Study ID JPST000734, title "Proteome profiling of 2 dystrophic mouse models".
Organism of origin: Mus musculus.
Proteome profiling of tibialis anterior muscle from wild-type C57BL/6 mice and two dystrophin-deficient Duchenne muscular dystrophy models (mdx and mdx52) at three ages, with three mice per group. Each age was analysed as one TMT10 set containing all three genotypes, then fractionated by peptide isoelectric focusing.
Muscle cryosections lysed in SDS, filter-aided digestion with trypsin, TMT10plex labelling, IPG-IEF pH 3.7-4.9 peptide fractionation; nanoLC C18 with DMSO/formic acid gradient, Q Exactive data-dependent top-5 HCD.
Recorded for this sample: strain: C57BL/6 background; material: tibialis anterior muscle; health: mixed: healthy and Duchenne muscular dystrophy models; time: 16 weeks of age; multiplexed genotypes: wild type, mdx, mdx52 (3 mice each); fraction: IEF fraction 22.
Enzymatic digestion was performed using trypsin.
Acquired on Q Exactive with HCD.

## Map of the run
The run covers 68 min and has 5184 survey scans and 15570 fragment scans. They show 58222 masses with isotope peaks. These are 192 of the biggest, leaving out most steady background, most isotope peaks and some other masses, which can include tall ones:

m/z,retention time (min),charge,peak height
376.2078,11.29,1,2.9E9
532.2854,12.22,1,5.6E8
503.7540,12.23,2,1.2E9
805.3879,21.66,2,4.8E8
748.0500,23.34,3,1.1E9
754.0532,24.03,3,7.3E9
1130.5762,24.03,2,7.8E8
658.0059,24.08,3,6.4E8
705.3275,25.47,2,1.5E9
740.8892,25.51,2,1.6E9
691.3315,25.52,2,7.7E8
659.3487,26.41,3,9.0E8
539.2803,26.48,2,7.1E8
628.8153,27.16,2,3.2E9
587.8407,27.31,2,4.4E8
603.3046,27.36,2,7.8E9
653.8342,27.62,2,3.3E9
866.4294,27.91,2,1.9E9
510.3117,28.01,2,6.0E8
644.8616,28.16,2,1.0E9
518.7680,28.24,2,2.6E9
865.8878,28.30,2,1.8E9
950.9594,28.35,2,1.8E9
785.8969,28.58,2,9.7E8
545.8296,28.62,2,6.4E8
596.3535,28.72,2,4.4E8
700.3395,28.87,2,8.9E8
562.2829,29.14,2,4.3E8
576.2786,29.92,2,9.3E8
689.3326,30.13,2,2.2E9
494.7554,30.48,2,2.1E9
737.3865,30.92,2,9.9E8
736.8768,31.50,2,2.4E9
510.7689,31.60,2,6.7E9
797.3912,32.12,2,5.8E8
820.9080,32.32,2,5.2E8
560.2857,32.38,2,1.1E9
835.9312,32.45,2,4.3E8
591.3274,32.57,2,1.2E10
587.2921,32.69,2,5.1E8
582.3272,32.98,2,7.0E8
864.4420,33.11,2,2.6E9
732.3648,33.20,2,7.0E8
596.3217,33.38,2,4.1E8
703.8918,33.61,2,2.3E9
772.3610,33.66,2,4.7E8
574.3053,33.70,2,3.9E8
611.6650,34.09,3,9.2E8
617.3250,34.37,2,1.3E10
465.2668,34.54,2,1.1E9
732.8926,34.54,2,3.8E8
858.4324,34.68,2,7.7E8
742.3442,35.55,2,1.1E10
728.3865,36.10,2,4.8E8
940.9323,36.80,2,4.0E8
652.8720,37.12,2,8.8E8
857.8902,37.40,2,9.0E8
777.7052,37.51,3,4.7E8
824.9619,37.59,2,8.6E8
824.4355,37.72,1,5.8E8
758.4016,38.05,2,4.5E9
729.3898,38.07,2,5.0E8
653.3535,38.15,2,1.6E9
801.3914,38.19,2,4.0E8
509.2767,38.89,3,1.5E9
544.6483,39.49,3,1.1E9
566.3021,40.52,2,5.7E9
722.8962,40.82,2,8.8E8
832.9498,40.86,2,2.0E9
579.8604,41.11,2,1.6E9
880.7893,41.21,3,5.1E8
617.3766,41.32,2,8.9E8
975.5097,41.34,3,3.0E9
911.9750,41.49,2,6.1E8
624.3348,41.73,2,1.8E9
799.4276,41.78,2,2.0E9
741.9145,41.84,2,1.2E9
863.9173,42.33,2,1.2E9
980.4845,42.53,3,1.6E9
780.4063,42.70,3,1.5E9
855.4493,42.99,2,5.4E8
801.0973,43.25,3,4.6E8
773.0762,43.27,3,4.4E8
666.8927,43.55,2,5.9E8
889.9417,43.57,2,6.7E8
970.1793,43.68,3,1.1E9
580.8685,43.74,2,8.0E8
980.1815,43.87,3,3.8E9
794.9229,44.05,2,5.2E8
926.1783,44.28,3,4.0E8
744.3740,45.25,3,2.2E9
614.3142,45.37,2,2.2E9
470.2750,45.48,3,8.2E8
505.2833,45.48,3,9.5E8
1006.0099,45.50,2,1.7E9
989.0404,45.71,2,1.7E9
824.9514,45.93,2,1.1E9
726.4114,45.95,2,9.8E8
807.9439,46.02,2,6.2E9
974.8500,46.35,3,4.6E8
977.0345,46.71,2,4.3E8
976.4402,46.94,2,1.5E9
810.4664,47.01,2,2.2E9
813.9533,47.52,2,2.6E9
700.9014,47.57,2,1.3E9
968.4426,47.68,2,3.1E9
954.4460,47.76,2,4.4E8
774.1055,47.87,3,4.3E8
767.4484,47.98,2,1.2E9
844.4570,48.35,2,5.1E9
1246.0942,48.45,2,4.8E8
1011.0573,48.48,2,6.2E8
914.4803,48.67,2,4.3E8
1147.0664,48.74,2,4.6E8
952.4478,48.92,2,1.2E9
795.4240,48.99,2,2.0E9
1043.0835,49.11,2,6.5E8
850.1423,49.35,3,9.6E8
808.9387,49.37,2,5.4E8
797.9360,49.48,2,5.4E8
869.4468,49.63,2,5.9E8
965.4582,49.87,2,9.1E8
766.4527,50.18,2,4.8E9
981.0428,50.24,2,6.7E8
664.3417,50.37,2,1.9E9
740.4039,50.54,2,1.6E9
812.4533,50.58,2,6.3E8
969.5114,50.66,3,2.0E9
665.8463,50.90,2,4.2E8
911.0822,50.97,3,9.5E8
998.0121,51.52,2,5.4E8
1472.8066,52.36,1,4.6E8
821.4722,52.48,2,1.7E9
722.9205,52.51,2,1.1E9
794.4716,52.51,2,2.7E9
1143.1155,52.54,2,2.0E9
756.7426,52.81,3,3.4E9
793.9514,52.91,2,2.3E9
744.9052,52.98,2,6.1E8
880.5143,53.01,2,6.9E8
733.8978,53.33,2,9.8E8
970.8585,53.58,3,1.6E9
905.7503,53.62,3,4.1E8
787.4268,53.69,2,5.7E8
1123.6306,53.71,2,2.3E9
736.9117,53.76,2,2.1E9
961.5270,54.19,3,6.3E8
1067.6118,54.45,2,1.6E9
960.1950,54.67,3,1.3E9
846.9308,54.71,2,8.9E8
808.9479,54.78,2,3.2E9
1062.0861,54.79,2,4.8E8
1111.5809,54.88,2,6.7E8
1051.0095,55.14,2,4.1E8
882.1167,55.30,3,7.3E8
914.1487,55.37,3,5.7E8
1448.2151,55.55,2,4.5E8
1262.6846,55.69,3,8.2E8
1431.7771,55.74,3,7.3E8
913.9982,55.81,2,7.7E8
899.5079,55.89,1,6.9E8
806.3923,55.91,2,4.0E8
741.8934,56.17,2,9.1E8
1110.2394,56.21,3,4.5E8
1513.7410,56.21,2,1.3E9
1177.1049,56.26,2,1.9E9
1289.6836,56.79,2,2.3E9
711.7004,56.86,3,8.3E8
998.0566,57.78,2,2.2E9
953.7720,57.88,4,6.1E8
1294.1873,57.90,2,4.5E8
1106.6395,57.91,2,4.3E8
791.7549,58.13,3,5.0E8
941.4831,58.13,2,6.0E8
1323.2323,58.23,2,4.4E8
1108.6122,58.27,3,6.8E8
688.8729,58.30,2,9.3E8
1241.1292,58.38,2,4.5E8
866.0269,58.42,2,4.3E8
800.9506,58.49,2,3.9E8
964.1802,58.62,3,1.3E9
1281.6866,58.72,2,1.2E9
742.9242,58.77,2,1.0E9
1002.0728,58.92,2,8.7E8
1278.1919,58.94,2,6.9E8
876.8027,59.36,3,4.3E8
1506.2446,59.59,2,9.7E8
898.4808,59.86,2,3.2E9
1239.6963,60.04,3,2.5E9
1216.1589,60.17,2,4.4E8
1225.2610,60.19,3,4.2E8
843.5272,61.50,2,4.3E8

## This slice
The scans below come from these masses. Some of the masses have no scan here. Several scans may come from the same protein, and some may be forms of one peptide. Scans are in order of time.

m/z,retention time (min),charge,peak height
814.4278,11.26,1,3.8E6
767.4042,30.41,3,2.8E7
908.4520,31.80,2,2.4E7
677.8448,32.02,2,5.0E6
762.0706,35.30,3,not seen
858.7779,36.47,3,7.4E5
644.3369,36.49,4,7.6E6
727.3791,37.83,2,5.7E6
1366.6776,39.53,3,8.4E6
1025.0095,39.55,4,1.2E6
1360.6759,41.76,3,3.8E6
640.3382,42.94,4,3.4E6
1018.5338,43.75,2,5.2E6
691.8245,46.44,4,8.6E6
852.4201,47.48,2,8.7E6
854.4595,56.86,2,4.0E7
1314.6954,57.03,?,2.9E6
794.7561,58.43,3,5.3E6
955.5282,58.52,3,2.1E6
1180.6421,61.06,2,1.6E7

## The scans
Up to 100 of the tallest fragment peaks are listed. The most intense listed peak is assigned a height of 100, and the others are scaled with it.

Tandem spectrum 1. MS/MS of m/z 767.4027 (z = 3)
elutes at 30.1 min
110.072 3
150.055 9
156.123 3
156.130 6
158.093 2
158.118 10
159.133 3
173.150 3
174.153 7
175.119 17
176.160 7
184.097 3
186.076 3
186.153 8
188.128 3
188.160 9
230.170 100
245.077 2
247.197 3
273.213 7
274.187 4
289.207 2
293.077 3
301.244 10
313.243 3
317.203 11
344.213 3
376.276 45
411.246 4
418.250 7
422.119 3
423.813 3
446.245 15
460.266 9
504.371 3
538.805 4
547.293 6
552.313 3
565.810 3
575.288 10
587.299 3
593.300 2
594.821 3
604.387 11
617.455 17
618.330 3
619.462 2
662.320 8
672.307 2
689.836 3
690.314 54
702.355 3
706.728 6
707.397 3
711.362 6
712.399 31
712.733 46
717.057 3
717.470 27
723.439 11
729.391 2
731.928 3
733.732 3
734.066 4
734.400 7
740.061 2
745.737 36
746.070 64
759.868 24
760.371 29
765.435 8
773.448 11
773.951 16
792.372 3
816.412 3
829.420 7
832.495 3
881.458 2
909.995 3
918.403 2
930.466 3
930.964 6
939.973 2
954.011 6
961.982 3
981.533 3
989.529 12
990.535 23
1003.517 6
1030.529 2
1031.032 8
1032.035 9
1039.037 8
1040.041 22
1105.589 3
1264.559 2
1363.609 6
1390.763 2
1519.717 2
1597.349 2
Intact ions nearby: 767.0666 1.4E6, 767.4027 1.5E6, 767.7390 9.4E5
Peaks accounted for: 376.28 -> y1, 604.39 -> y2, 717.47 -> y3, 832.50 -> y4, 1105.59 -> y7, 731.93 -> y8(2+), 317.20 -> b1, 446.25 -> b2, 575.29 -> b3, 690.31 -> b4, 672.31 -> b4-H2O, 289.21 -> a1, 418.25 -> a2, 547.29 -> a3, 662.32 -> a4, 745.74 -> p-CH4SO(3+), 230.17 -> cleaved tag, 746.07 -> p-CH4SO(3+) iso1
Suggested sequence: [+229.1629]-SEEDM[+15.9949]K[+229.1629]GSEDLK[+100.0160]K[+229.1629] selected as M+1
Estimated probability: 90%
Other possibilities: nothing close
Source protein: Myoglobin (Mb, P04247)

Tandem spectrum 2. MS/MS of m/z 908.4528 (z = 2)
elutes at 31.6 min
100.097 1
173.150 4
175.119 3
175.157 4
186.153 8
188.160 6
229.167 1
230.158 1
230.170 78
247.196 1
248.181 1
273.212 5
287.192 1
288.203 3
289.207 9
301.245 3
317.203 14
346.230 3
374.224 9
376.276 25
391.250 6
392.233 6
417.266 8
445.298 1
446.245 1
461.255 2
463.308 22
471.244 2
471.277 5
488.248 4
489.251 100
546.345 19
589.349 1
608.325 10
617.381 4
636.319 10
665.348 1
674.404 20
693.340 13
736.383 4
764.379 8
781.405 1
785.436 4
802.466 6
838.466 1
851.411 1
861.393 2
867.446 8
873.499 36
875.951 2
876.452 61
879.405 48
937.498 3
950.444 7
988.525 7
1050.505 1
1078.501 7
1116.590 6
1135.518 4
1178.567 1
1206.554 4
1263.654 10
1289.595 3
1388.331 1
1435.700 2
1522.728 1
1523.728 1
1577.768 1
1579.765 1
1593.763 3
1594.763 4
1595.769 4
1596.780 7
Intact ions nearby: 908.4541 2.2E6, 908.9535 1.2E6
Peaks accounted for: 376.28 -> y1, 463.31 -> y2, 937.50 -> y7, 317.20 -> b1, 374.22 -> b2, 489.25 -> b3, 636.32 -> b4, 693.34 -> b5, 764.38 -> b6, 879.41 -> b7, 950.44 -> b8, 1078.50 -> b9, 1135.52 -> b10, 1206.55 -> b11, 445.30 -> y2-H2O, 546.35 -> y3-CH4SO, 617.38 -> y4-CH4SO, 674.40 -> y5-CH4SO, 802.47 -> y6-CH4SO, 873.50 -> y7-CH4SO, 988.53 -> y8-CH4SO, 1116.59 -> y10-CH4SO, 1263.65 -> y11-CH4SO, 1435.70 -> y13-CH4SO, 471.24 -> b3-H2O, 861.39 -> b7-H2O, 1289.60 -> b12-CH4SO, 289.21 -> a1, 346.23 -> a2, 461.26 -> a3, 608.33 -> a4, 665.35 -> a5, 736.38 -> a6, 851.41 -> a7, 1050.51 -> a9, 1178.57 -> a11, 876.45 -> p-CH4SO(2+), 230.17 -> cleaved tag
Suggested sequence: [+229.1629]-SGDFGADAQGAM[+15.9949]SK[+229.1629]
Estimated probability: 99%
Other possibilities: nothing close
Source protein: Myoglobin (Mb, P04247)

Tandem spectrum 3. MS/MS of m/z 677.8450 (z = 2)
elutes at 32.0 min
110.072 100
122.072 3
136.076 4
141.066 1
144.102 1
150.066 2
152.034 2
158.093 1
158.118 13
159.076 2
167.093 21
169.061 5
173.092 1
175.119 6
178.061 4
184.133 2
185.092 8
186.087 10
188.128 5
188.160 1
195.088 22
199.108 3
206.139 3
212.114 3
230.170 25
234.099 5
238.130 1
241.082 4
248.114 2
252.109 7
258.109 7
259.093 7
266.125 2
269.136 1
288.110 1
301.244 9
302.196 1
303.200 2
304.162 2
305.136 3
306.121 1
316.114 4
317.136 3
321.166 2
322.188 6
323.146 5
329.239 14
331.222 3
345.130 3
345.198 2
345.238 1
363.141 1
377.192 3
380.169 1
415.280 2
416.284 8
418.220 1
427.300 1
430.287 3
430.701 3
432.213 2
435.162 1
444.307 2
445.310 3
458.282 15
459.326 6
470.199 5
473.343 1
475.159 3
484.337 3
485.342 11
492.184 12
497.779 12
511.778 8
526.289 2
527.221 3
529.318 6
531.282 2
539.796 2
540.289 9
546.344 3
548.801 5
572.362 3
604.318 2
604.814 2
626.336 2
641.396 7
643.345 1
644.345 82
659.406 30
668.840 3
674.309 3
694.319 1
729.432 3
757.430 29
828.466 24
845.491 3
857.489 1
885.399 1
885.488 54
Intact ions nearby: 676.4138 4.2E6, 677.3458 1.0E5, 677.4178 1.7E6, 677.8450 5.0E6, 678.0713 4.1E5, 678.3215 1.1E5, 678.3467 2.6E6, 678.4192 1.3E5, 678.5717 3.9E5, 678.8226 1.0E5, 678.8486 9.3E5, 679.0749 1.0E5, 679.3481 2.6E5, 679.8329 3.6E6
Peaks accounted for: 470.20 -> y4, 527.22 -> y5, 329.24 -> b1, 458.28 -> b2, 529.32 -> b3, 644.35 -> b4, 757.43 -> b5, 828.47 -> b6, 885.49 -> b7, 511.78 -> b8(2+), 540.29 -> b9(2+), 604.32 -> b10(2+), 258.11 -> y2-H2O, 259.09 -> y2-NH3, 316.11 -> y3-NH3, 694.32 -> y7-NH3, 626.34 -> b4-H2O, 531.28 -> b9-H2O(2+), 301.24 -> a1, 430.29 -> a2, 729.43 -> a5, 857.49 -> a7, 668.84 -> p-H2O(2+), 158.09 -> internal-GQ-CO, 167.09 -> internal-GH-CO, 186.09 -> internal-GQ, 195.09 -> internal-GH, 252.11 -> internal-GHG, 266.13 -> internal-AGH, 323.15 -> internal-HGQ, 380.17 -> internal-GHGQ, 110.07 -> immonium H, 230.17 -> cleaved tag
Suggested sequence: [+229.1629]-VEADLAGHGQE
Estimated probability: 85%
Other possibilities: [+229.1629]-VEADIAGHGQE, 15%
The I/L forms fit the peaks equally well.
Source protein: Myoglobin (Mb, P04247)

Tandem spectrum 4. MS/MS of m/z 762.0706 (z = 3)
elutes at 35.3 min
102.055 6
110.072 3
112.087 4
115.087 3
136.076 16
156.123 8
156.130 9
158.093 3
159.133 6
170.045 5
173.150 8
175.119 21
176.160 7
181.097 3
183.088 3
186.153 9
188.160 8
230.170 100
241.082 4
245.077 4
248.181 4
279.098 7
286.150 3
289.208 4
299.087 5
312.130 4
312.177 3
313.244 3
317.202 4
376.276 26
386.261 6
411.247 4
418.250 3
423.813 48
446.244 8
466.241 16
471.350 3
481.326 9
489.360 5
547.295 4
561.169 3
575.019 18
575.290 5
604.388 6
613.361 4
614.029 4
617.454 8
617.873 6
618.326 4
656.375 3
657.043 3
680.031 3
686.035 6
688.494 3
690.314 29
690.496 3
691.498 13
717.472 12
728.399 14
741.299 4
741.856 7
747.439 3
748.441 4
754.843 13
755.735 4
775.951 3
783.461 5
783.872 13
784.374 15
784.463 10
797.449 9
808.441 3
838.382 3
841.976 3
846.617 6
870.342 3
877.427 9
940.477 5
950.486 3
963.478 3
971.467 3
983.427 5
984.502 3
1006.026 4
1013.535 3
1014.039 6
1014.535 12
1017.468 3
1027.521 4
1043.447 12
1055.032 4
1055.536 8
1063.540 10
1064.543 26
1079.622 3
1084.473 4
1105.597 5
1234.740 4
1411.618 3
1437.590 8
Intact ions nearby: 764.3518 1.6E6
Peaks accounted for: 376.28 -> y1, 846.62 -> y3, 423.81 -> y3(2+), 481.33 -> y4(2+), 1234.74 -> y7, 617.87 -> y7(2+), 797.45 -> y9(2+), 317.20 -> b1, 446.24 -> b2, 575.29 -> b3, 690.31 -> b4, 1437.59 -> b10, 289.21 -> a1, 418.25 -> a2, 547.30 -> a3, 755.74 -> p-H2O(3+), 102.06 -> immonium E, 230.17 -> cleaved tag
Suggested sequence: [+229.1629]-SEEDMK[+100.0160]GSEDLK[+229.1629]K[+229.1629] selected as M+1
Estimated probability: 90%
Other possibilities: nothing close
Source protein: Myoglobin (Mb, P04247)

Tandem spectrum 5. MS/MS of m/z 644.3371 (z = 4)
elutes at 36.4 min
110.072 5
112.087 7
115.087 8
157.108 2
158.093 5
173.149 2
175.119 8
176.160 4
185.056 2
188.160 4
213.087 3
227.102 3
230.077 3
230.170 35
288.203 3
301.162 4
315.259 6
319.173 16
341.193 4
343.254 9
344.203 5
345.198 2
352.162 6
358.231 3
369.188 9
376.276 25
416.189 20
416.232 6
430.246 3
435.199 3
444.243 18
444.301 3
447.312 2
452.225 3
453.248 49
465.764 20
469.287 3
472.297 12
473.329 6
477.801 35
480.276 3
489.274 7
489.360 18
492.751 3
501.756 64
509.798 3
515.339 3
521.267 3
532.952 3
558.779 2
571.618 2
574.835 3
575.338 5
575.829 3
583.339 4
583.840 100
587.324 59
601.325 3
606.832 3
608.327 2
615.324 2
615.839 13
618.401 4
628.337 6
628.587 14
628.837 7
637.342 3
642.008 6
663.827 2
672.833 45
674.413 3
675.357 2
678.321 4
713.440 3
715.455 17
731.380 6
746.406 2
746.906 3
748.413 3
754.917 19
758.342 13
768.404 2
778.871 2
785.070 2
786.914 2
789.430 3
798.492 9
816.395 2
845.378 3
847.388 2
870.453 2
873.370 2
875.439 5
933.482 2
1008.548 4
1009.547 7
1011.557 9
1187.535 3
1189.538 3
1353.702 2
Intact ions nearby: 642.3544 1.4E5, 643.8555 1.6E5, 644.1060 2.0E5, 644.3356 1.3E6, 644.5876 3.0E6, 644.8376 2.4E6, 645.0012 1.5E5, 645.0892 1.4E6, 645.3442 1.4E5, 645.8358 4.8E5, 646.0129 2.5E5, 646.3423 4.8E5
Peaks accounted for: 376.28 -> y1, 489.36 -> y2, 618.40 -> y3, 715.46 -> y4, 358.23 -> y4(2+), 509.80 -> y6(2+), 615.84 -> y8(2+), 786.91 -> y11(2+), 343.25 -> b1, 472.30 -> b2, 587.32 -> b3, 731.38 -> b5, 444.24 -> b6(2+), 501.76 -> b7(2+), 558.78 -> b8(2+), 615.32 -> b9(2+), 672.83 -> b10(2+), 778.87 -> b12(2+), 571.62 -> b13(3+), 798.49 -> y5-CH4SO, 477.80 -> y6-CH4SO(2+), 583.84 -> y8-CH4SO(2+), 606.83 -> y8-H2O(2+), 754.92 -> y11-CH4SO(2+), 870.45 -> b6-NH3, 492.75 -> b7-H2O(2+), 663.83 -> b10-H2O(2+), 315.26 -> a1, 444.30 -> a2, 628.34 -> p-CH4SO(4+), 301.16 -> internal-SGR, 369.19 -> internal-PDR, 416.19 -> internal-DSGR, 112.09 -> immonium R-NH3, 230.17 -> cleaved tag, 628.59 -> p-CH4SO(4+) iso1, 628.84 -> p-CH4SO(4+) iso2
Suggested sequence: [+229.1629]-LEDSGRN[+0.9840]NLDPDRM[+15.9949]PEIK[+229.1629]
Estimated probability: 95%
Other possibilities: nothing close
Source protein: Ecto-ADP-ribosyltransferase 3 (Art3, Q8R2G4)

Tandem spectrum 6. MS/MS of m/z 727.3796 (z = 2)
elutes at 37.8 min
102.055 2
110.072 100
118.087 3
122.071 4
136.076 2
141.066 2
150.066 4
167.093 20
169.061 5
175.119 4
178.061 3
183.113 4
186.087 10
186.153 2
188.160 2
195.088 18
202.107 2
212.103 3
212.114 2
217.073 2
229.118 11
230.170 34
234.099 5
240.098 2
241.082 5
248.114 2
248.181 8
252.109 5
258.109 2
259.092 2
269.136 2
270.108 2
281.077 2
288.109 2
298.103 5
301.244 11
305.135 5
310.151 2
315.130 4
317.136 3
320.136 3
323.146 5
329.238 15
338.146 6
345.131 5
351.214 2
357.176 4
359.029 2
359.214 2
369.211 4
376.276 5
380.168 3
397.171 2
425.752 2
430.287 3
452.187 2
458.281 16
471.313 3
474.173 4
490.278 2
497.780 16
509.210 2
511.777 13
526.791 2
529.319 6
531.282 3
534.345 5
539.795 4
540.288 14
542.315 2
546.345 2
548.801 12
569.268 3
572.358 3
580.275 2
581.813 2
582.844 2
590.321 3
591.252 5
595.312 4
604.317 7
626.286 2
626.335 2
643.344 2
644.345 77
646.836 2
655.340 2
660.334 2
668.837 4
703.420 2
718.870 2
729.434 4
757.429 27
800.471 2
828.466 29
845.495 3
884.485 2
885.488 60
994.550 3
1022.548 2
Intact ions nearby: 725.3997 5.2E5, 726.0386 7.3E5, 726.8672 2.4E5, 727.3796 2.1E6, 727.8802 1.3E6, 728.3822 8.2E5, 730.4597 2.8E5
Compared with scan 3, the neutral mass is about 99.07 Da heavier. Shared peaks include that scan's b3, b4, b5, b6, b7, b8(2+), b9(2+) and b10(2+). Shifted by that mass: scan 3's y4 to 569.27 (y5 here), y5 to 626.29 (y6 here).
Peaks accounted for: 118.09 -> y1, 569.27 -> y5, 626.29 -> y6, 329.24 -> b1, 458.28 -> b2, 529.32 -> b3, 644.35 -> b4, 757.43 -> b5, 828.47 -> b6, 885.49 -> b7, 1022.55 -> b8, 511.78 -> b8(2+), 540.29 -> b9(2+), 604.32 -> b10(2+), 668.84 -> b11(2+), 229.12 -> y2-H2O, 357.18 -> y3-H2O, 305.14 -> y6-NH3(2+), 626.34 -> b4-H2O, 531.28 -> b9-H2O(2+), 595.31 -> b10-H2O(2+), 301.24 -> a1, 430.29 -> a2, 729.43 -> a5, 800.47 -> a6, 994.55 -> a8, 718.87 -> p-NH3(2+), 167.09 -> internal-GH-CO, 186.09 -> internal-GQ, 195.09 -> internal-GH, 240.10 -> internal-QE-H2O, 252.11 -> internal-GHG, 258.11 -> internal-QE, 315.13 -> internal-GQE, 323.15 -> internal-HGQ, 380.17 -> internal-GHGQ, 452.19 -> internal-HGQE, 102.06 -> immonium E, 110.07 -> immonium H, 230.17 -> cleaved tag
Suggested sequence: [+229.1629]-VEADLAGHGQEV
Estimated probability: 85%
Other possibilities: [+229.1629]-VEADIAGHGQEV, 15%
The I/L forms fit the peaks equally well.
Source protein: Myoglobin (Mb, P04247)

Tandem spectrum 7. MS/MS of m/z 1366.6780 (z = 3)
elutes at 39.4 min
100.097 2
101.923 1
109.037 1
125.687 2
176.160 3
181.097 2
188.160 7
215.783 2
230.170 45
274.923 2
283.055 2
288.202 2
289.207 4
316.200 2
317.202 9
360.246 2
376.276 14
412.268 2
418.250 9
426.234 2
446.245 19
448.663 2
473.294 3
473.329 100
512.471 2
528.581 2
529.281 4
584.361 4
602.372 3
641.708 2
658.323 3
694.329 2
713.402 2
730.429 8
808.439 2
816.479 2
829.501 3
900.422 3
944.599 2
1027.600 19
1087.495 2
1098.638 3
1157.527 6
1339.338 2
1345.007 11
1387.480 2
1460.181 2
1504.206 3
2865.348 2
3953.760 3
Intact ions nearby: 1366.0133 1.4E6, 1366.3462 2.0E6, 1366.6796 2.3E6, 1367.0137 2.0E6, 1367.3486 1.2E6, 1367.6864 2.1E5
Peaks accounted for: 376.28 -> y1, 473.33 -> y2, 602.37 -> y3, 730.43 -> y4, 829.50 -> y5, 1027.60 -> y7, 1098.64 -> y8, 317.20 -> b1, 446.25 -> b2, 584.36 -> y3-H2O, 713.40 -> y4-NH3, 529.28 -> b3-CH4SO, 658.32 -> b4-CH4SO, 900.42 -> b6-CH4SO, 1157.53 -> b8-CH4SO, 289.21 -> a1, 418.25 -> a2, 426.23 -> internal-PTVQ, 230.17 -> cleaved tag
Suggested sequence: [+229.1629]-SEM[+15.9949]ENQEQIEESK[+229.1629]EQESSSGGSLAPTVQEPK[+229.1629] selected as M+2
Estimated probability: 85%
Other possibilities: nothing close
Source protein: Protein disulfide-isomerase TMX3 (Tmx3, Q8BXZ1)

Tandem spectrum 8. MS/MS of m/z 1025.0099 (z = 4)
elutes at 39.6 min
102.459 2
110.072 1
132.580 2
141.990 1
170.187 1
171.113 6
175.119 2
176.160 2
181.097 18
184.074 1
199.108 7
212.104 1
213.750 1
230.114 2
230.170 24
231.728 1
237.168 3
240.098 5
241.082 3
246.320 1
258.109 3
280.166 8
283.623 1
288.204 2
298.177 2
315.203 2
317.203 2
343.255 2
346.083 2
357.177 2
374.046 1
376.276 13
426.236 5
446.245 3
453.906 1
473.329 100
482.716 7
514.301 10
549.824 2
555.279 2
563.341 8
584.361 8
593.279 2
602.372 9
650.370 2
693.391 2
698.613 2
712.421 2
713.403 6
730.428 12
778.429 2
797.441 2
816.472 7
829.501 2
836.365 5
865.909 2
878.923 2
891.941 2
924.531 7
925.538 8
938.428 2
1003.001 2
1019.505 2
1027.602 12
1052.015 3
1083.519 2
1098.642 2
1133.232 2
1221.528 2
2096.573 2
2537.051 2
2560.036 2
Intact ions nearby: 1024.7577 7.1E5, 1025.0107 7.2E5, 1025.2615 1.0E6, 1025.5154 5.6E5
Peaks accounted for: 376.28 -> y1, 473.33 -> y2, 237.17 -> y2(2+), 602.37 -> y3, 730.43 -> y4, 829.50 -> y5, 1027.60 -> y7, 514.30 -> y7(2+), 1098.64 -> y8, 549.82 -> y8(2+), 317.20 -> b1, 446.25 -> b2, 593.28 -> b3, 836.37 -> b5, 1221.53 -> b8, 1083.52 -> b14(2+), 584.36 -> y3-H2O, 712.42 -> y4-H2O, 713.40 -> y4-NH3, 171.11 -> internal-PT-CO, 181.10 -> internal-PT-H2O, 199.11 -> internal-PT, 230.11 -> internal-QE-CO, 240.10 -> internal-QE-H2O, 258.11 -> internal-QE, 280.17 -> internal-PTV-H2O, 298.18 -> internal-PTV, 357.18 -> internal-VQE, 426.24 -> internal-PTVQ, 555.28 -> internal-PTVQE, 230.17 -> cleaved tag
Suggested sequence: [+229.1629]-SEM[+15.9949]ENQEQIEESK[+229.1629]EQESSSGGSLAPTVQEPK[+229.1629] selected as M+1
Estimated probability: 90%
Other possibilities: nothing close
Source protein: Protein disulfide-isomerase TMX3 (Tmx3, Q8BXZ1)

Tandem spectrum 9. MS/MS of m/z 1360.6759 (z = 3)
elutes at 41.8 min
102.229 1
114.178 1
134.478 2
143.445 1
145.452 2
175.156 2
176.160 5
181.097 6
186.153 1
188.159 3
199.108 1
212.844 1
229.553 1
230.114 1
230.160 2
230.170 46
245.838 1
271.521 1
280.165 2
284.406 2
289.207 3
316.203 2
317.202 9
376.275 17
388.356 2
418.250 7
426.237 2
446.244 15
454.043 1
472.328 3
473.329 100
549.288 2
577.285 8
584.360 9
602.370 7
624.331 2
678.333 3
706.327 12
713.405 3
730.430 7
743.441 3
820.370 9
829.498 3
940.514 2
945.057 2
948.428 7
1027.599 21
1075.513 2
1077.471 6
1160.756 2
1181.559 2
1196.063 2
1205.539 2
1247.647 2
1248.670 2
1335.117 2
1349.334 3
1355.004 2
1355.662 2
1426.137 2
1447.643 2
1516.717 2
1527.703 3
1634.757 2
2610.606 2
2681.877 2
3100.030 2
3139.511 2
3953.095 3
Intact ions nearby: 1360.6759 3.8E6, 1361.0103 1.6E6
Peaks accounted for: 376.28 -> y1, 473.33 -> y2, 602.37 -> y3, 730.43 -> y4, 829.50 -> y5, 1027.60 -> y7, 317.20 -> b1, 446.24 -> b2, 577.29 -> b3, 706.33 -> b4, 820.37 -> b5, 948.43 -> b6, 1077.47 -> b7, 1205.54 -> b8, 1447.64 -> b10, 1075.51 -> b14(2+), 584.36 -> y3-H2O, 713.41 -> y4-NH3, 1426.14 -> b22-H2O(2+), 289.21 -> a1, 418.25 -> a2, 549.29 -> a3, 678.33 -> a4, 1355.00 -> p-NH3(3+), 181.10 -> internal-PT-H2O, 199.11 -> internal-PT, 426.24 -> internal-PTVQ, 230.17 -> cleaved tag
Suggested sequence: [+229.1629]-SEMENQEQIEESK[+229.1629]EQESSSGGSLAPTVQEPK[+229.1629]
Estimated probability: 99%
Other possibilities: nothing close
Source protein: Protein disulfide-isomerase TMX3 (Tmx3, Q8BXZ1)

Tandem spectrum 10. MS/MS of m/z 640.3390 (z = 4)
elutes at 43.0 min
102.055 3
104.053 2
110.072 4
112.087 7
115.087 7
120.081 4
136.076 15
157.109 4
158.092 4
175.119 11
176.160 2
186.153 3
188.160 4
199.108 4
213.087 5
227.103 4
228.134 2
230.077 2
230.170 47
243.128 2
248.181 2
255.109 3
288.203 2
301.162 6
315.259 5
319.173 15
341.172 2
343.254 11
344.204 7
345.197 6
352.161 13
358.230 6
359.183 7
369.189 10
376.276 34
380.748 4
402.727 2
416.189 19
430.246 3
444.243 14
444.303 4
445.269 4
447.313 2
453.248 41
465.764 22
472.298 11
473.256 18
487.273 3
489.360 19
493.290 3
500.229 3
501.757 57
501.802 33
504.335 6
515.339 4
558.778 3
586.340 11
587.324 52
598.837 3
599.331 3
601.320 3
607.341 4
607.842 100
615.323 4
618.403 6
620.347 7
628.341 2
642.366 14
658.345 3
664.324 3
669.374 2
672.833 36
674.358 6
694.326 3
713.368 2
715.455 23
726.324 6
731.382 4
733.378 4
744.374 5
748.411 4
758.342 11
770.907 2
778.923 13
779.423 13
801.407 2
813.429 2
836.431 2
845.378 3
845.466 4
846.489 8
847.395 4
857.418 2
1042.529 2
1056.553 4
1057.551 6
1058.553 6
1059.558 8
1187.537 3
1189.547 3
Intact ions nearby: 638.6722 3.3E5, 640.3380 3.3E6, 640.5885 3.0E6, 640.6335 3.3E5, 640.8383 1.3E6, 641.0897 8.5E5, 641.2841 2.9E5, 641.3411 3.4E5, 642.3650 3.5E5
Compared with scan 5, the neutral mass is about 15.99 Da lighter. The peaks in common include that scan's b8(2+), b9(2+), b10(2+), y1, y2, y3, y4 and y4(2+). Shifted by that mass, divided by the ion's charge: scan 5's y6(2+) to 501.80, y8(2+) to 607.84, y11(2+) to 778.92.
Peaks accounted for: 376.28 -> y1, 489.36 -> y2, 618.40 -> y3, 715.46 -> y4, 358.23 -> y4(2+), 846.49 -> y5, 501.80 -> y6(2+), 607.84 -> y8(2+), 778.92 -> y11(2+), 836.43 -> y12(2+), 343.25 -> b1, 472.30 -> b2, 587.32 -> b3, 674.36 -> b4, 731.38 -> b5, 444.24 -> b6(2+), 501.76 -> b7(2+), 558.78 -> b8(2+), 615.32 -> b9(2+), 672.83 -> b10(2+), 493.29 -> y6-NH3(2+), 598.84 -> y8-H2O(2+), 599.33 -> y8-NH3(2+), 713.37 -> b5-H2O, 664.32 -> b10-NH3(2+), 315.26 -> a1, 444.30 -> a2, 199.11 -> internal-PE-CO, 213.09 -> internal-DP, 227.10 -> internal-PE, 228.13 -> internal-NL, 230.08 -> internal-N[+0.9840]N, 301.16 -> internal-SGR, 369.19 -> internal-PDR, 416.19 -> internal-DSGR, 500.23 -> internal-PDRM, 726.32 -> internal-PDRMPE, 102.06 -> immonium E, 104.05 -> immonium M, 112.09 -> immonium R-NH3, 230.17 -> cleaved tag, 779.42 -> y11(2+) iso1
Suggested sequence: [+229.1629]-LEDSGRN[+0.9840]NLDPDRMPEIK[+229.1629]
Estimated probability: 98%
Other possibilities: nothing close
Source protein: Ecto-ADP-ribosyltransferase 3 (Art3, Q8R2G4)

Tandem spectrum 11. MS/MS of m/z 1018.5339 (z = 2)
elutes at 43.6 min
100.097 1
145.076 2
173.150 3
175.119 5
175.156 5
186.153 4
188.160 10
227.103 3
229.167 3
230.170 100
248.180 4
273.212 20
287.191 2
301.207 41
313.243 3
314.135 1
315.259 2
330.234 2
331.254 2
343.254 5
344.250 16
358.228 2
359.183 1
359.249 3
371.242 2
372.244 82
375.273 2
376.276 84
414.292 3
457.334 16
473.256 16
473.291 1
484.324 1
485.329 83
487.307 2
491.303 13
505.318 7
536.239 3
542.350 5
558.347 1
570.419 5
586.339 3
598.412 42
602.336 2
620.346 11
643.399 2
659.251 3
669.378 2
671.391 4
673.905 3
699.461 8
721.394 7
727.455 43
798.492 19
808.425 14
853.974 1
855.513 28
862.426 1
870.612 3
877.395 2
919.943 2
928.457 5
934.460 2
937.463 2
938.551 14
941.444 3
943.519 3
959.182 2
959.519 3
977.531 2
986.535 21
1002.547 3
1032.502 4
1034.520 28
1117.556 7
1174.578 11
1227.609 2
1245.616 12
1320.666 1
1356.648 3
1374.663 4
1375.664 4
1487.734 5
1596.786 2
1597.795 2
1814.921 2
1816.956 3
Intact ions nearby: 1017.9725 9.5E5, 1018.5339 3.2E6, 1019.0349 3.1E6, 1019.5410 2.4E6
Peaks accounted for: 376.28 -> y1, 491.30 -> y2, 620.35 -> y3, 721.39 -> y4, 808.43 -> y5, 937.46 -> y6, 1034.52 -> y7, 301.21 -> b1, 372.24 -> b2, 485.33 -> b3, 598.41 -> b4, 727.46 -> b5, 798.49 -> b6, 855.51 -> b7, 1002.55 -> b8, 359.25 -> y1-NH3, 473.29 -> y2-H2O, 602.34 -> y3-H2O, 1117.56 -> y8-CH4SO, 1174.58 -> y9-CH4SO, 1245.62 -> y10-CH4SO, 1374.66 -> y11-CH4SO, 1487.73 -> y12-CH4SO, 938.55 -> b8-CH4SO, 1596.79 -> b14-CH4SO, 273.21 -> a1, 344.25 -> a2, 457.33 -> a3, 570.42 -> a4, 699.46 -> a5, 986.54 -> p-CH4SO(2+), 227.10 -> internal-PE, 314.14 -> internal-PES, 659.25 -> internal-PESTED, 230.17 -> cleaved tag, 1375.66 -> y11-CH4SO iso1, 1597.80 -> b14-CH4SO iso1
Suggested sequence: [+229.1629]-AALLEAGM[+15.9949]PESTEDK[+229.1629]
Estimated probability: 99%
Other possibilities: nothing close
Source protein: (E3-independent) E2 ubiquitin-conjugating enzyme UBE2O (Ube2o, Q6ZPJ3)

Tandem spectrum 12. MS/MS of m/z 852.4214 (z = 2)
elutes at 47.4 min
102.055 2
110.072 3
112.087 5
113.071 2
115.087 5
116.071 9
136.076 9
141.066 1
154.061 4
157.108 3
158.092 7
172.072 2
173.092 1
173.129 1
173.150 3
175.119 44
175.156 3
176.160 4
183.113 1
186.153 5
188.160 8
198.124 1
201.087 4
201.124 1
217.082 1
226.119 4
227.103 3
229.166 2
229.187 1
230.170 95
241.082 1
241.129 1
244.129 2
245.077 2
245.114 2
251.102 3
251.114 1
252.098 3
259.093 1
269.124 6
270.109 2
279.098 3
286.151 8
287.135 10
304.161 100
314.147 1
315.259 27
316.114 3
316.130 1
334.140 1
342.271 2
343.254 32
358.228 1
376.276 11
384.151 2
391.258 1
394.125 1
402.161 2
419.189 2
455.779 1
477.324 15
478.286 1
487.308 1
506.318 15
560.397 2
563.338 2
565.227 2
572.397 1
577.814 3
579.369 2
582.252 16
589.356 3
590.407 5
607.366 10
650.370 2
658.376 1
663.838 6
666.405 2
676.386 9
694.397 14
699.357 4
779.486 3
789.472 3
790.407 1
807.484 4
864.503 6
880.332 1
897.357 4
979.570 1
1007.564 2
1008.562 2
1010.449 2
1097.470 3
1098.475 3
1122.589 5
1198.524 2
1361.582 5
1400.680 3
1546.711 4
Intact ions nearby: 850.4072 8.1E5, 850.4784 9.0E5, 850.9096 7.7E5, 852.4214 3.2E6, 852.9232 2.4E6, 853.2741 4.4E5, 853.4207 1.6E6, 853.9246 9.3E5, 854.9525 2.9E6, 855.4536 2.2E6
Peaks accounted for: 175.12 -> y1, 304.16 -> y2, 419.19 -> y3, 582.25 -> y4, 897.36 -> y7, 1010.45 -> y8, 1097.47 -> y9, 1198.52 -> y10, 1361.58 -> y11, 343.25 -> b1, 506.32 -> b2, 607.37 -> b3, 694.40 -> b4, 807.48 -> b5, 864.50 -> b6, 1007.56 -> b7, 1122.59 -> b8, 1400.68 -> b10, 157.11 -> y1-H2O, 158.09 -> y1-NH3, 286.15 -> y2-H2O, 287.14 -> y2-NH3, 402.16 -> y3-NH3, 565.23 -> y4-NH3, 880.33 -> y7-NH3, 589.36 -> b3-H2O, 676.39 -> b4-H2O, 789.47 -> b5-H2O, 315.26 -> a1, 579.37 -> a3, 666.41 -> a4, 779.49 -> a5, 979.57 -> a7, 173.09 -> internal-GE[+14.0157]-CO, 173.13 -> internal-SI-CO, 183.11 -> internal-SI-H2O, 201.09 -> internal-GE[+14.0157], 201.12 -> internal-SI, 217.08 -> internal-DE-CO, 241.08 -> internal-E[+14.0157]D-H2O, 245.08 -> internal-DE, 251.10 -> internal-DY-CO, 259.09 -> internal-E[+14.0157]D, 279.10 -> internal-DY, 316.11 -> internal-GE[+14.0157]D, 394.13 -> internal-DYD, 102.06 -> immonium E, 112.09 -> immonium R-NH3, 136.08 -> immonium Y, 230.17 -> cleaved tag, 1008.56 -> b7 iso1, 1098.48 -> y9 iso1
Suggested sequence: [+229.1629]-IYTSIGE[+14.0157]DYDER
Estimated probability: 90%
Other possibilities: nothing close
Source protein: Prohibitin 1 (Phb1, P67778)

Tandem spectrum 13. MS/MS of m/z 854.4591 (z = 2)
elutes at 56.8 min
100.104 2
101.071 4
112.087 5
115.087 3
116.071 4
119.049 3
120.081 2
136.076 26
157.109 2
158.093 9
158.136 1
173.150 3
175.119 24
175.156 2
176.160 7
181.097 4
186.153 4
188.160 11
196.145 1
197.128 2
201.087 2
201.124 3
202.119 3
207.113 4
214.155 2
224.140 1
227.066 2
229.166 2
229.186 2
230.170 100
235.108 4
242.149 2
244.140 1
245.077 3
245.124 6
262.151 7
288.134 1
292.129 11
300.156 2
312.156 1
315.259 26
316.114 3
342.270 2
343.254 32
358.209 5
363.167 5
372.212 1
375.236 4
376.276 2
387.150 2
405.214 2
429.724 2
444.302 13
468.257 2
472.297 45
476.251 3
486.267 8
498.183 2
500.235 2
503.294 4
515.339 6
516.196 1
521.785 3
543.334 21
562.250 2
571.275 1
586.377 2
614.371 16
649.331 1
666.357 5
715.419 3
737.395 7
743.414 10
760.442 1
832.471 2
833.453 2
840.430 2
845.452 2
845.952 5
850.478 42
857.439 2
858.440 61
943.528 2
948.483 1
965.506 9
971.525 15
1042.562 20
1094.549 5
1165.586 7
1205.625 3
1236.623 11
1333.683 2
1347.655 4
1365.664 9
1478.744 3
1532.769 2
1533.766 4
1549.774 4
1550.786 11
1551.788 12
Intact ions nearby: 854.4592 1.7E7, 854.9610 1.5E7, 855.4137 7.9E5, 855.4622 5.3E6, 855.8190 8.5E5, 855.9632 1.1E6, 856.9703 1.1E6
Peaks accounted for: 175.12 -> y1, 262.15 -> y2, 375.24 -> y3, 503.29 -> y4, 666.36 -> y5, 737.40 -> y6, 850.48 -> y7, 965.51 -> y8, 1094.55 -> y9, 1165.59 -> y10, 1236.62 -> y11, 1365.66 -> y12, 343.25 -> b1, 472.30 -> b2, 543.33 -> b3, 614.37 -> b4, 743.41 -> b5, 858.44 -> b6, 971.53 -> b7, 1042.56 -> b8, 1205.63 -> b9, 1333.68 -> b10, 157.11 -> y1-H2O, 158.09 -> y1-NH3, 244.14 -> y2-H2O, 245.12 -> y2-NH3, 358.21 -> y3-NH3, 486.27 -> y4-NH3, 649.33 -> y5-NH3, 832.47 -> y7-H2O, 833.45 -> y7-NH3, 948.48 -> y8-NH3, 1347.66 -> y12-H2O, 840.43 -> b6-H2O, 315.26 -> a1, 444.30 -> a2, 515.34 -> a3, 586.38 -> a4, 715.42 -> a5, 943.53 -> a7, 845.45 -> p-H2O(2+), 845.95 -> p-NH3(2+), 201.09 -> internal-EA, 201.12 -> internal-LS, 207.11 -> internal-AY-CO, 214.16 -> internal-QL-CO, 227.07 -> internal-ED-H2O, 235.11 -> internal-AY, 242.15 -> internal-QL, 245.08 -> internal-ED, 292.13 -> internal-YQ, 300.16 -> internal-DIA, 316.11 -> internal-AED, 363.17 -> internal-AYQ, 387.15 -> internal-AAED, 405.21 -> internal-YQL, 476.25 -> internal-IAYQ, 101.07 -> immonium Q, 112.09 -> immonium R-NH3, 136.08 -> immonium Y, 230.17 -> cleaved tag
Suggested sequence: [+229.1629]-LEAAEDIAYQLSR
Estimated probability: 99%
Other possibilities: nothing close
Source protein: Prohibitin 1 (Phb1, P67778)

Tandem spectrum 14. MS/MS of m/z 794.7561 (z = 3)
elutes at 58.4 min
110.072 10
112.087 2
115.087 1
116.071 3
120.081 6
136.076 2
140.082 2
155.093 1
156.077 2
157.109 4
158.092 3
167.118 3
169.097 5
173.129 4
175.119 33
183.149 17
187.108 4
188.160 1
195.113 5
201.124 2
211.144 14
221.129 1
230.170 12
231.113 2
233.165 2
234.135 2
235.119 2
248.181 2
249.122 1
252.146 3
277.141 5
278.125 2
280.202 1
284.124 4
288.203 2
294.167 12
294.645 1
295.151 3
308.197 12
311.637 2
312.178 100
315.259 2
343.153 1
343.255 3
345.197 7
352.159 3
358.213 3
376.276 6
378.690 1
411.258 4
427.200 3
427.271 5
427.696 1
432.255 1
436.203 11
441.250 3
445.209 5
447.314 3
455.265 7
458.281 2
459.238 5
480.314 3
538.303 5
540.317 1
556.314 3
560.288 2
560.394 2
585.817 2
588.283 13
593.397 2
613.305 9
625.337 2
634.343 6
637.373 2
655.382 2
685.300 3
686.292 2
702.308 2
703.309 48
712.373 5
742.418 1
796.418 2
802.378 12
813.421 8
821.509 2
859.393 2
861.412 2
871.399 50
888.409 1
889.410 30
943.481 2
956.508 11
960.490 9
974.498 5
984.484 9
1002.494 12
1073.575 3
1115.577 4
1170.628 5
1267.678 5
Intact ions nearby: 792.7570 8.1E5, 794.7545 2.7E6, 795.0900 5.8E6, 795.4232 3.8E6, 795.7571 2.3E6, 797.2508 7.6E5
Peaks accounted for: 175.12 -> y1, 312.18 -> y2, 427.20 -> y3, 613.31 -> y5, 712.37 -> y6, 813.42 -> y7, 960.49 -> y8, 1073.58 -> y9, 1170.63 -> y10, 585.82 -> y10(2+), 1267.68 -> y11, 634.34 -> y11(2+), 345.20 -> b1, 459.24 -> b2, 588.28 -> b3, 703.31 -> b4, 802.38 -> b5, 889.41 -> b6, 1002.49 -> b7, 1115.58 -> b8, 157.11 -> y1-H2O, 158.09 -> y1-NH3, 294.17 -> y2-H2O, 295.15 -> y2-NH3, 625.34 -> y11-H2O(2+), 685.30 -> b4-H2O, 871.40 -> b6-H2O, 984.48 -> b7-H2O, 560.29 -> a3, 861.41 -> a6, 974.50 -> a7, 167.12 -> internal-PP-CO, 169.10 -> internal-VS-H2O, 173.13 -> internal-SI-CO, 183.15 -> internal-IP-CO, 187.11 -> internal-VS, 195.11 -> internal-PP, 201.12 -> internal-SI, 211.14 -> internal-IP, 221.13 -> internal-FT-CO, 231.11 -> internal-FT-H2O, 249.12 -> internal-FT, 308.20 -> internal-IPP, 352.16 -> internal-VDH, 358.21 -> internal-PLF, 411.26 -> internal-SIIP, 455.27 -> internal-PPLF, 556.31 -> internal-PPLFT, 655.38 -> internal-PPLFTV, 110.07 -> immonium H, 112.09 -> immonium R-NH3, 120.08 -> immonium F, 230.17 -> cleaved tag
Suggested sequence: [+229.1629]-N[+0.9840]NEDVSIIPPLFTVSVDHR
Estimated probability: 95%
Other possibilities: nothing close
Source protein: Translocon-associated protein subunit delta (Ssr4, Q62186)

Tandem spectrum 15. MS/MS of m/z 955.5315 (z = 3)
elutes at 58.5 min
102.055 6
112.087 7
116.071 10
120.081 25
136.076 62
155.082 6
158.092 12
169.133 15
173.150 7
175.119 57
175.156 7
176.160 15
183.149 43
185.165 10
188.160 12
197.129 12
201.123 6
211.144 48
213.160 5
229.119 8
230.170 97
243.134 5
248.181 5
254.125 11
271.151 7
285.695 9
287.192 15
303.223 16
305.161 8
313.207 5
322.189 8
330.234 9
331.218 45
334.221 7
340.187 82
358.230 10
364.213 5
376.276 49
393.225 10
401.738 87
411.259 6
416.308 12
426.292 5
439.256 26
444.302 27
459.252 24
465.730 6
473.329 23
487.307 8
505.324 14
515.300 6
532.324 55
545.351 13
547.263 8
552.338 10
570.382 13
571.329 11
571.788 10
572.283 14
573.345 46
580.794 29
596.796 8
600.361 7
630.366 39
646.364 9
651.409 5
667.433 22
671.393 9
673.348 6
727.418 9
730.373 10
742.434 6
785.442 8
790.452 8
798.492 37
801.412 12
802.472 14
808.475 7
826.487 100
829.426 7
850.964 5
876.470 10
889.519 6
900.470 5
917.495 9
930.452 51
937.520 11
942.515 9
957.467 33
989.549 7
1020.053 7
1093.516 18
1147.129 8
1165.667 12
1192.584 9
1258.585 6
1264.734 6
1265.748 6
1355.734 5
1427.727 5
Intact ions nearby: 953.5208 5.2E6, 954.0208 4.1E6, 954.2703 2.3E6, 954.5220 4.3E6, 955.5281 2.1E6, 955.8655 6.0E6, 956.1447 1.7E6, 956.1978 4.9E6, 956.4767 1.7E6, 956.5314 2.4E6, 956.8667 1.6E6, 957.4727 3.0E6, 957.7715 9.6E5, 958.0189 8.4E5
Peaks accounted for: 175.12 -> y1, 322.19 -> y2, 532.32 -> y4, 802.47 -> y6, 401.74 -> y6(2+), 917.50 -> y7, 459.25 -> y7(2+), 580.79 -> y9(2+), 1020.05 -> y17(2+), 331.22 -> b1, 444.30 -> b2, 573.35 -> b3, 630.37 -> b4, 727.42 -> b5, 826.49 -> b6, 1165.67 -> b9, 1264.73 -> b10, 158.09 -> y1-NH3, 305.16 -> y2-NH3, 515.30 -> y4-NH3, 671.39 -> y5-NH3, 785.44 -> y6-NH3, 393.23 -> y6-NH3(2+), 900.47 -> y7-NH3, 571.79 -> y9-H2O(2+), 572.28 -> y9-NH3(2+), 1258.59 -> y10-NH3, 426.29 -> b2-H2O, 808.48 -> b6-H2O, 303.22 -> a1, 416.31 -> a2, 545.35 -> a3, 798.49 -> a6, 155.08 -> internal-GP, 169.13 -> internal-PV-CO, 183.15 -> internal-PL-CO, 185.17 -> internal-VI-CO, 197.13 -> internal-PV, 201.12 -> internal-EV-CO, 211.14 -> internal-PL, 213.16 -> internal-VI, 229.12 -> internal-EV, 243.13 -> internal-LE, 271.15 -> internal-NR, 340.19 -> internal-PLE, 439.26 -> internal-VPLE, 552.34 -> internal-PLEVI, 651.41 -> internal-PLEVIV, 102.06 -> immonium E, 112.09 -> immonium R-NH3, 120.08 -> immonium F, 230.17 -> cleaved tag, 1265.75 -> b10 iso1
Suggested sequence: [+229.1629]-TLEGPVPLEVIVIDQN[+0.9840]DNRPIFR
Estimated probability: 95%
Other possibilities: nothing close
Source protein: Cadherin-13 (Cdh13, Q9WTR5)

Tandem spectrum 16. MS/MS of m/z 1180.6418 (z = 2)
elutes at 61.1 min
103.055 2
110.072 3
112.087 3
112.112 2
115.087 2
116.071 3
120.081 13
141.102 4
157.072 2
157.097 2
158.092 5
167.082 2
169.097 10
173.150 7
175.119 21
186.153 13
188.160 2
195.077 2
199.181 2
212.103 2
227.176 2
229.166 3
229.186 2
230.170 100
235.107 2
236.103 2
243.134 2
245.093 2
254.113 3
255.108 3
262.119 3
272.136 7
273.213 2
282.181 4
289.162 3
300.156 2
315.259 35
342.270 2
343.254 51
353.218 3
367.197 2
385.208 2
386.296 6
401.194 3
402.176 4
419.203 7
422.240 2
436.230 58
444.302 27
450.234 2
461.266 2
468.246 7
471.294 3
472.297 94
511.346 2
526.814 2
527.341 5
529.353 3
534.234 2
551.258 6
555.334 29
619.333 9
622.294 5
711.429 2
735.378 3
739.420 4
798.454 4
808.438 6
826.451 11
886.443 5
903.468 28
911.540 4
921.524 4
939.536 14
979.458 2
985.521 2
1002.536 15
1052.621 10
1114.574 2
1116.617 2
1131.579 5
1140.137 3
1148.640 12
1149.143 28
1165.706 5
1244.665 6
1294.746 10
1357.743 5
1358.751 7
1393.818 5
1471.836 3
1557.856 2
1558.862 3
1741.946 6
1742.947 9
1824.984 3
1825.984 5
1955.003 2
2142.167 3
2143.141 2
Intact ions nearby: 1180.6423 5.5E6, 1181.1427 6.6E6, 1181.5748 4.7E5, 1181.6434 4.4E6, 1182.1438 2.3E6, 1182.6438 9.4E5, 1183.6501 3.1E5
Peaks accounted for: 175.12 -> y1, 289.16 -> y2, 436.23 -> y3, 551.26 -> y4, 622.29 -> y5, 735.38 -> y6, 903.47 -> y8, 1002.54 -> y9, 1131.58 -> y10, 1244.67 -> y11, 1357.74 -> y12, 1557.86 -> y14, 1741.95 -> y16, 343.25 -> b1, 472.30 -> b2, 619.33 -> b3, 1116.62 -> b8, 1358.75 -> b10, 158.09 -> y1-NH3, 272.14 -> y2-NH3, 419.20 -> y3-NH3, 534.23 -> y4-NH3, 886.44 -> y8-NH3, 1824.98 -> y17-CH4SO, 555.33 -> b3-CH4SO, 739.42 -> b5-CH4SO, 826.45 -> b6-CH4SO, 939.54 -> b7-CH4SO, 985.52 -> b7-H2O, 1052.62 -> b8-CH4SO, 1165.71 -> b9-CH4SO, 1294.75 -> b10-CH4SO, 1393.82 -> b11-CH4SO, 315.26 -> a1, 444.30 -> a2, 1148.64 -> p-CH4SO(2+), 141.10 -> internal-PA-CO, 169.10 -> internal-PA, 199.18 -> internal-LL-CO, 227.18 -> internal-LL, 243.13 -> internal-LE, 245.09 -> internal-M[+15.9949]P, 262.12 -> internal-FN, 282.18 -> internal-PAL, 300.16 -> internal-LAD, 353.22 -> internal-PALA, 385.21 -> internal-PSSL, 468.25 -> internal-PALAD, 112.09 -> immonium R-NH3, 120.08 -> immonium F, 230.17 -> cleaved tag, 1149.14 -> p-CH4SO(2+) iso1, 1558.86 -> y14 iso1, 1742.95 -> y16 iso1, 1825.98 -> y17-CH4SO iso1
Suggested sequence: [+229.1629]-LEM[+15.9949]PSSLLLEVPALADFNR
Estimated probability: 99%
Other possibilities: nothing close
Source protein: Dystrophin (Dmd, P11531)

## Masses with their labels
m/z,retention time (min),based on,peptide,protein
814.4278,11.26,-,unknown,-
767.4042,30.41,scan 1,[+229.1629]-SEEDM[+15.9949]K[+229.1629]GSEDLK[+100.0160]K[+229.1629] selected as M+1,Mb
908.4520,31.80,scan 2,[+229.1629]-SGDFGADAQGAM[+15.9949]SK[+229.1629],Mb
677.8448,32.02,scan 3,[+229.1629]-VEADLAGHGQE,Mb
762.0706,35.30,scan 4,[+229.1629]-SEEDMK[+100.0160]GSEDLK[+229.1629]K[+229.1629] selected as M+1,Mb
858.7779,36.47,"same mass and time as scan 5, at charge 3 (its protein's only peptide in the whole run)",[+229.1629]-LEDSGRN[+0.9840]NLDPDRM[+15.9949]PEIK[+229.1629],Art3 (rests on one peptide)
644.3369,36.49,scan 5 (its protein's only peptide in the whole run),[+229.1629]-LEDSGRN[+0.9840]NLDPDRM[+15.9949]PEIK[+229.1629],Art3 (rests on one peptide)
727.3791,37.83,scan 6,[+229.1629]-VEADLAGHGQEV,Mb
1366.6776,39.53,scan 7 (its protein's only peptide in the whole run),[+229.1629]-SEM[+15.9949]ENQEQIEESK[+229.1629]EQESSSGGSLAPTVQEPK[+229.1629] selected as M+2,Tmx3 (rests on one peptide)
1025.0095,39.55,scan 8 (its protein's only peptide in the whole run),[+229.1629]-SEM[+15.9949]ENQEQIEESK[+229.1629]EQESSSGGSLAPTVQEPK[+229.1629] selected as M+1,Tmx3 (rests on one peptide)
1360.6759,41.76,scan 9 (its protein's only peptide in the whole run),[+229.1629]-SEMENQEQIEESK[+229.1629]EQESSSGGSLAPTVQEPK[+229.1629],Tmx3 (rests on one peptide)
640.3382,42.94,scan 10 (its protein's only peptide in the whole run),[+229.1629]-LEDSGRN[+0.9840]NLDPDRMPEIK[+229.1629],Art3 (rests on one peptide)
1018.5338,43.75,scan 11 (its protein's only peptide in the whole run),[+229.1629]-AALLEAGM[+15.9949]PESTEDK[+229.1629],Ube2o (rests on one peptide)
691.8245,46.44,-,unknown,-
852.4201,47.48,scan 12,[+229.1629]-IYTSIGE[+14.0157]DYDER,Phb1
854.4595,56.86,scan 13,[+229.1629]-LEAAEDIAYQLSR,Phb1
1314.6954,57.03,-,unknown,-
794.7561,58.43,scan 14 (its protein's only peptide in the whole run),[+229.1629]-N[+0.9840]NEDVSIIPPLFTVSVDHR,Ssr4 (rests on one peptide)
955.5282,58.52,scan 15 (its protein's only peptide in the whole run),[+229.1629]-TLEGPVPLEVIVIDQN[+0.9840]DNRPIFR,Cdh13 (rests on one peptide)
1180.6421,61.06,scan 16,[+229.1629]-LEM[+15.9949]PSSLLLEVPALADFNR,Dmd

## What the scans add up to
- Scans 1, 2, 3, 4 and 6: 4 peptides of Myoglobin (Mb, P04247). These scans cover residues 18-29, 52-64 and 121-134 of its 154 residues.
- Scans 12 and 13: 2 peptides of Prohibitin 1 (Phb1, P67778). These scans cover residues 106-117 and 241-253 of its 272 residues.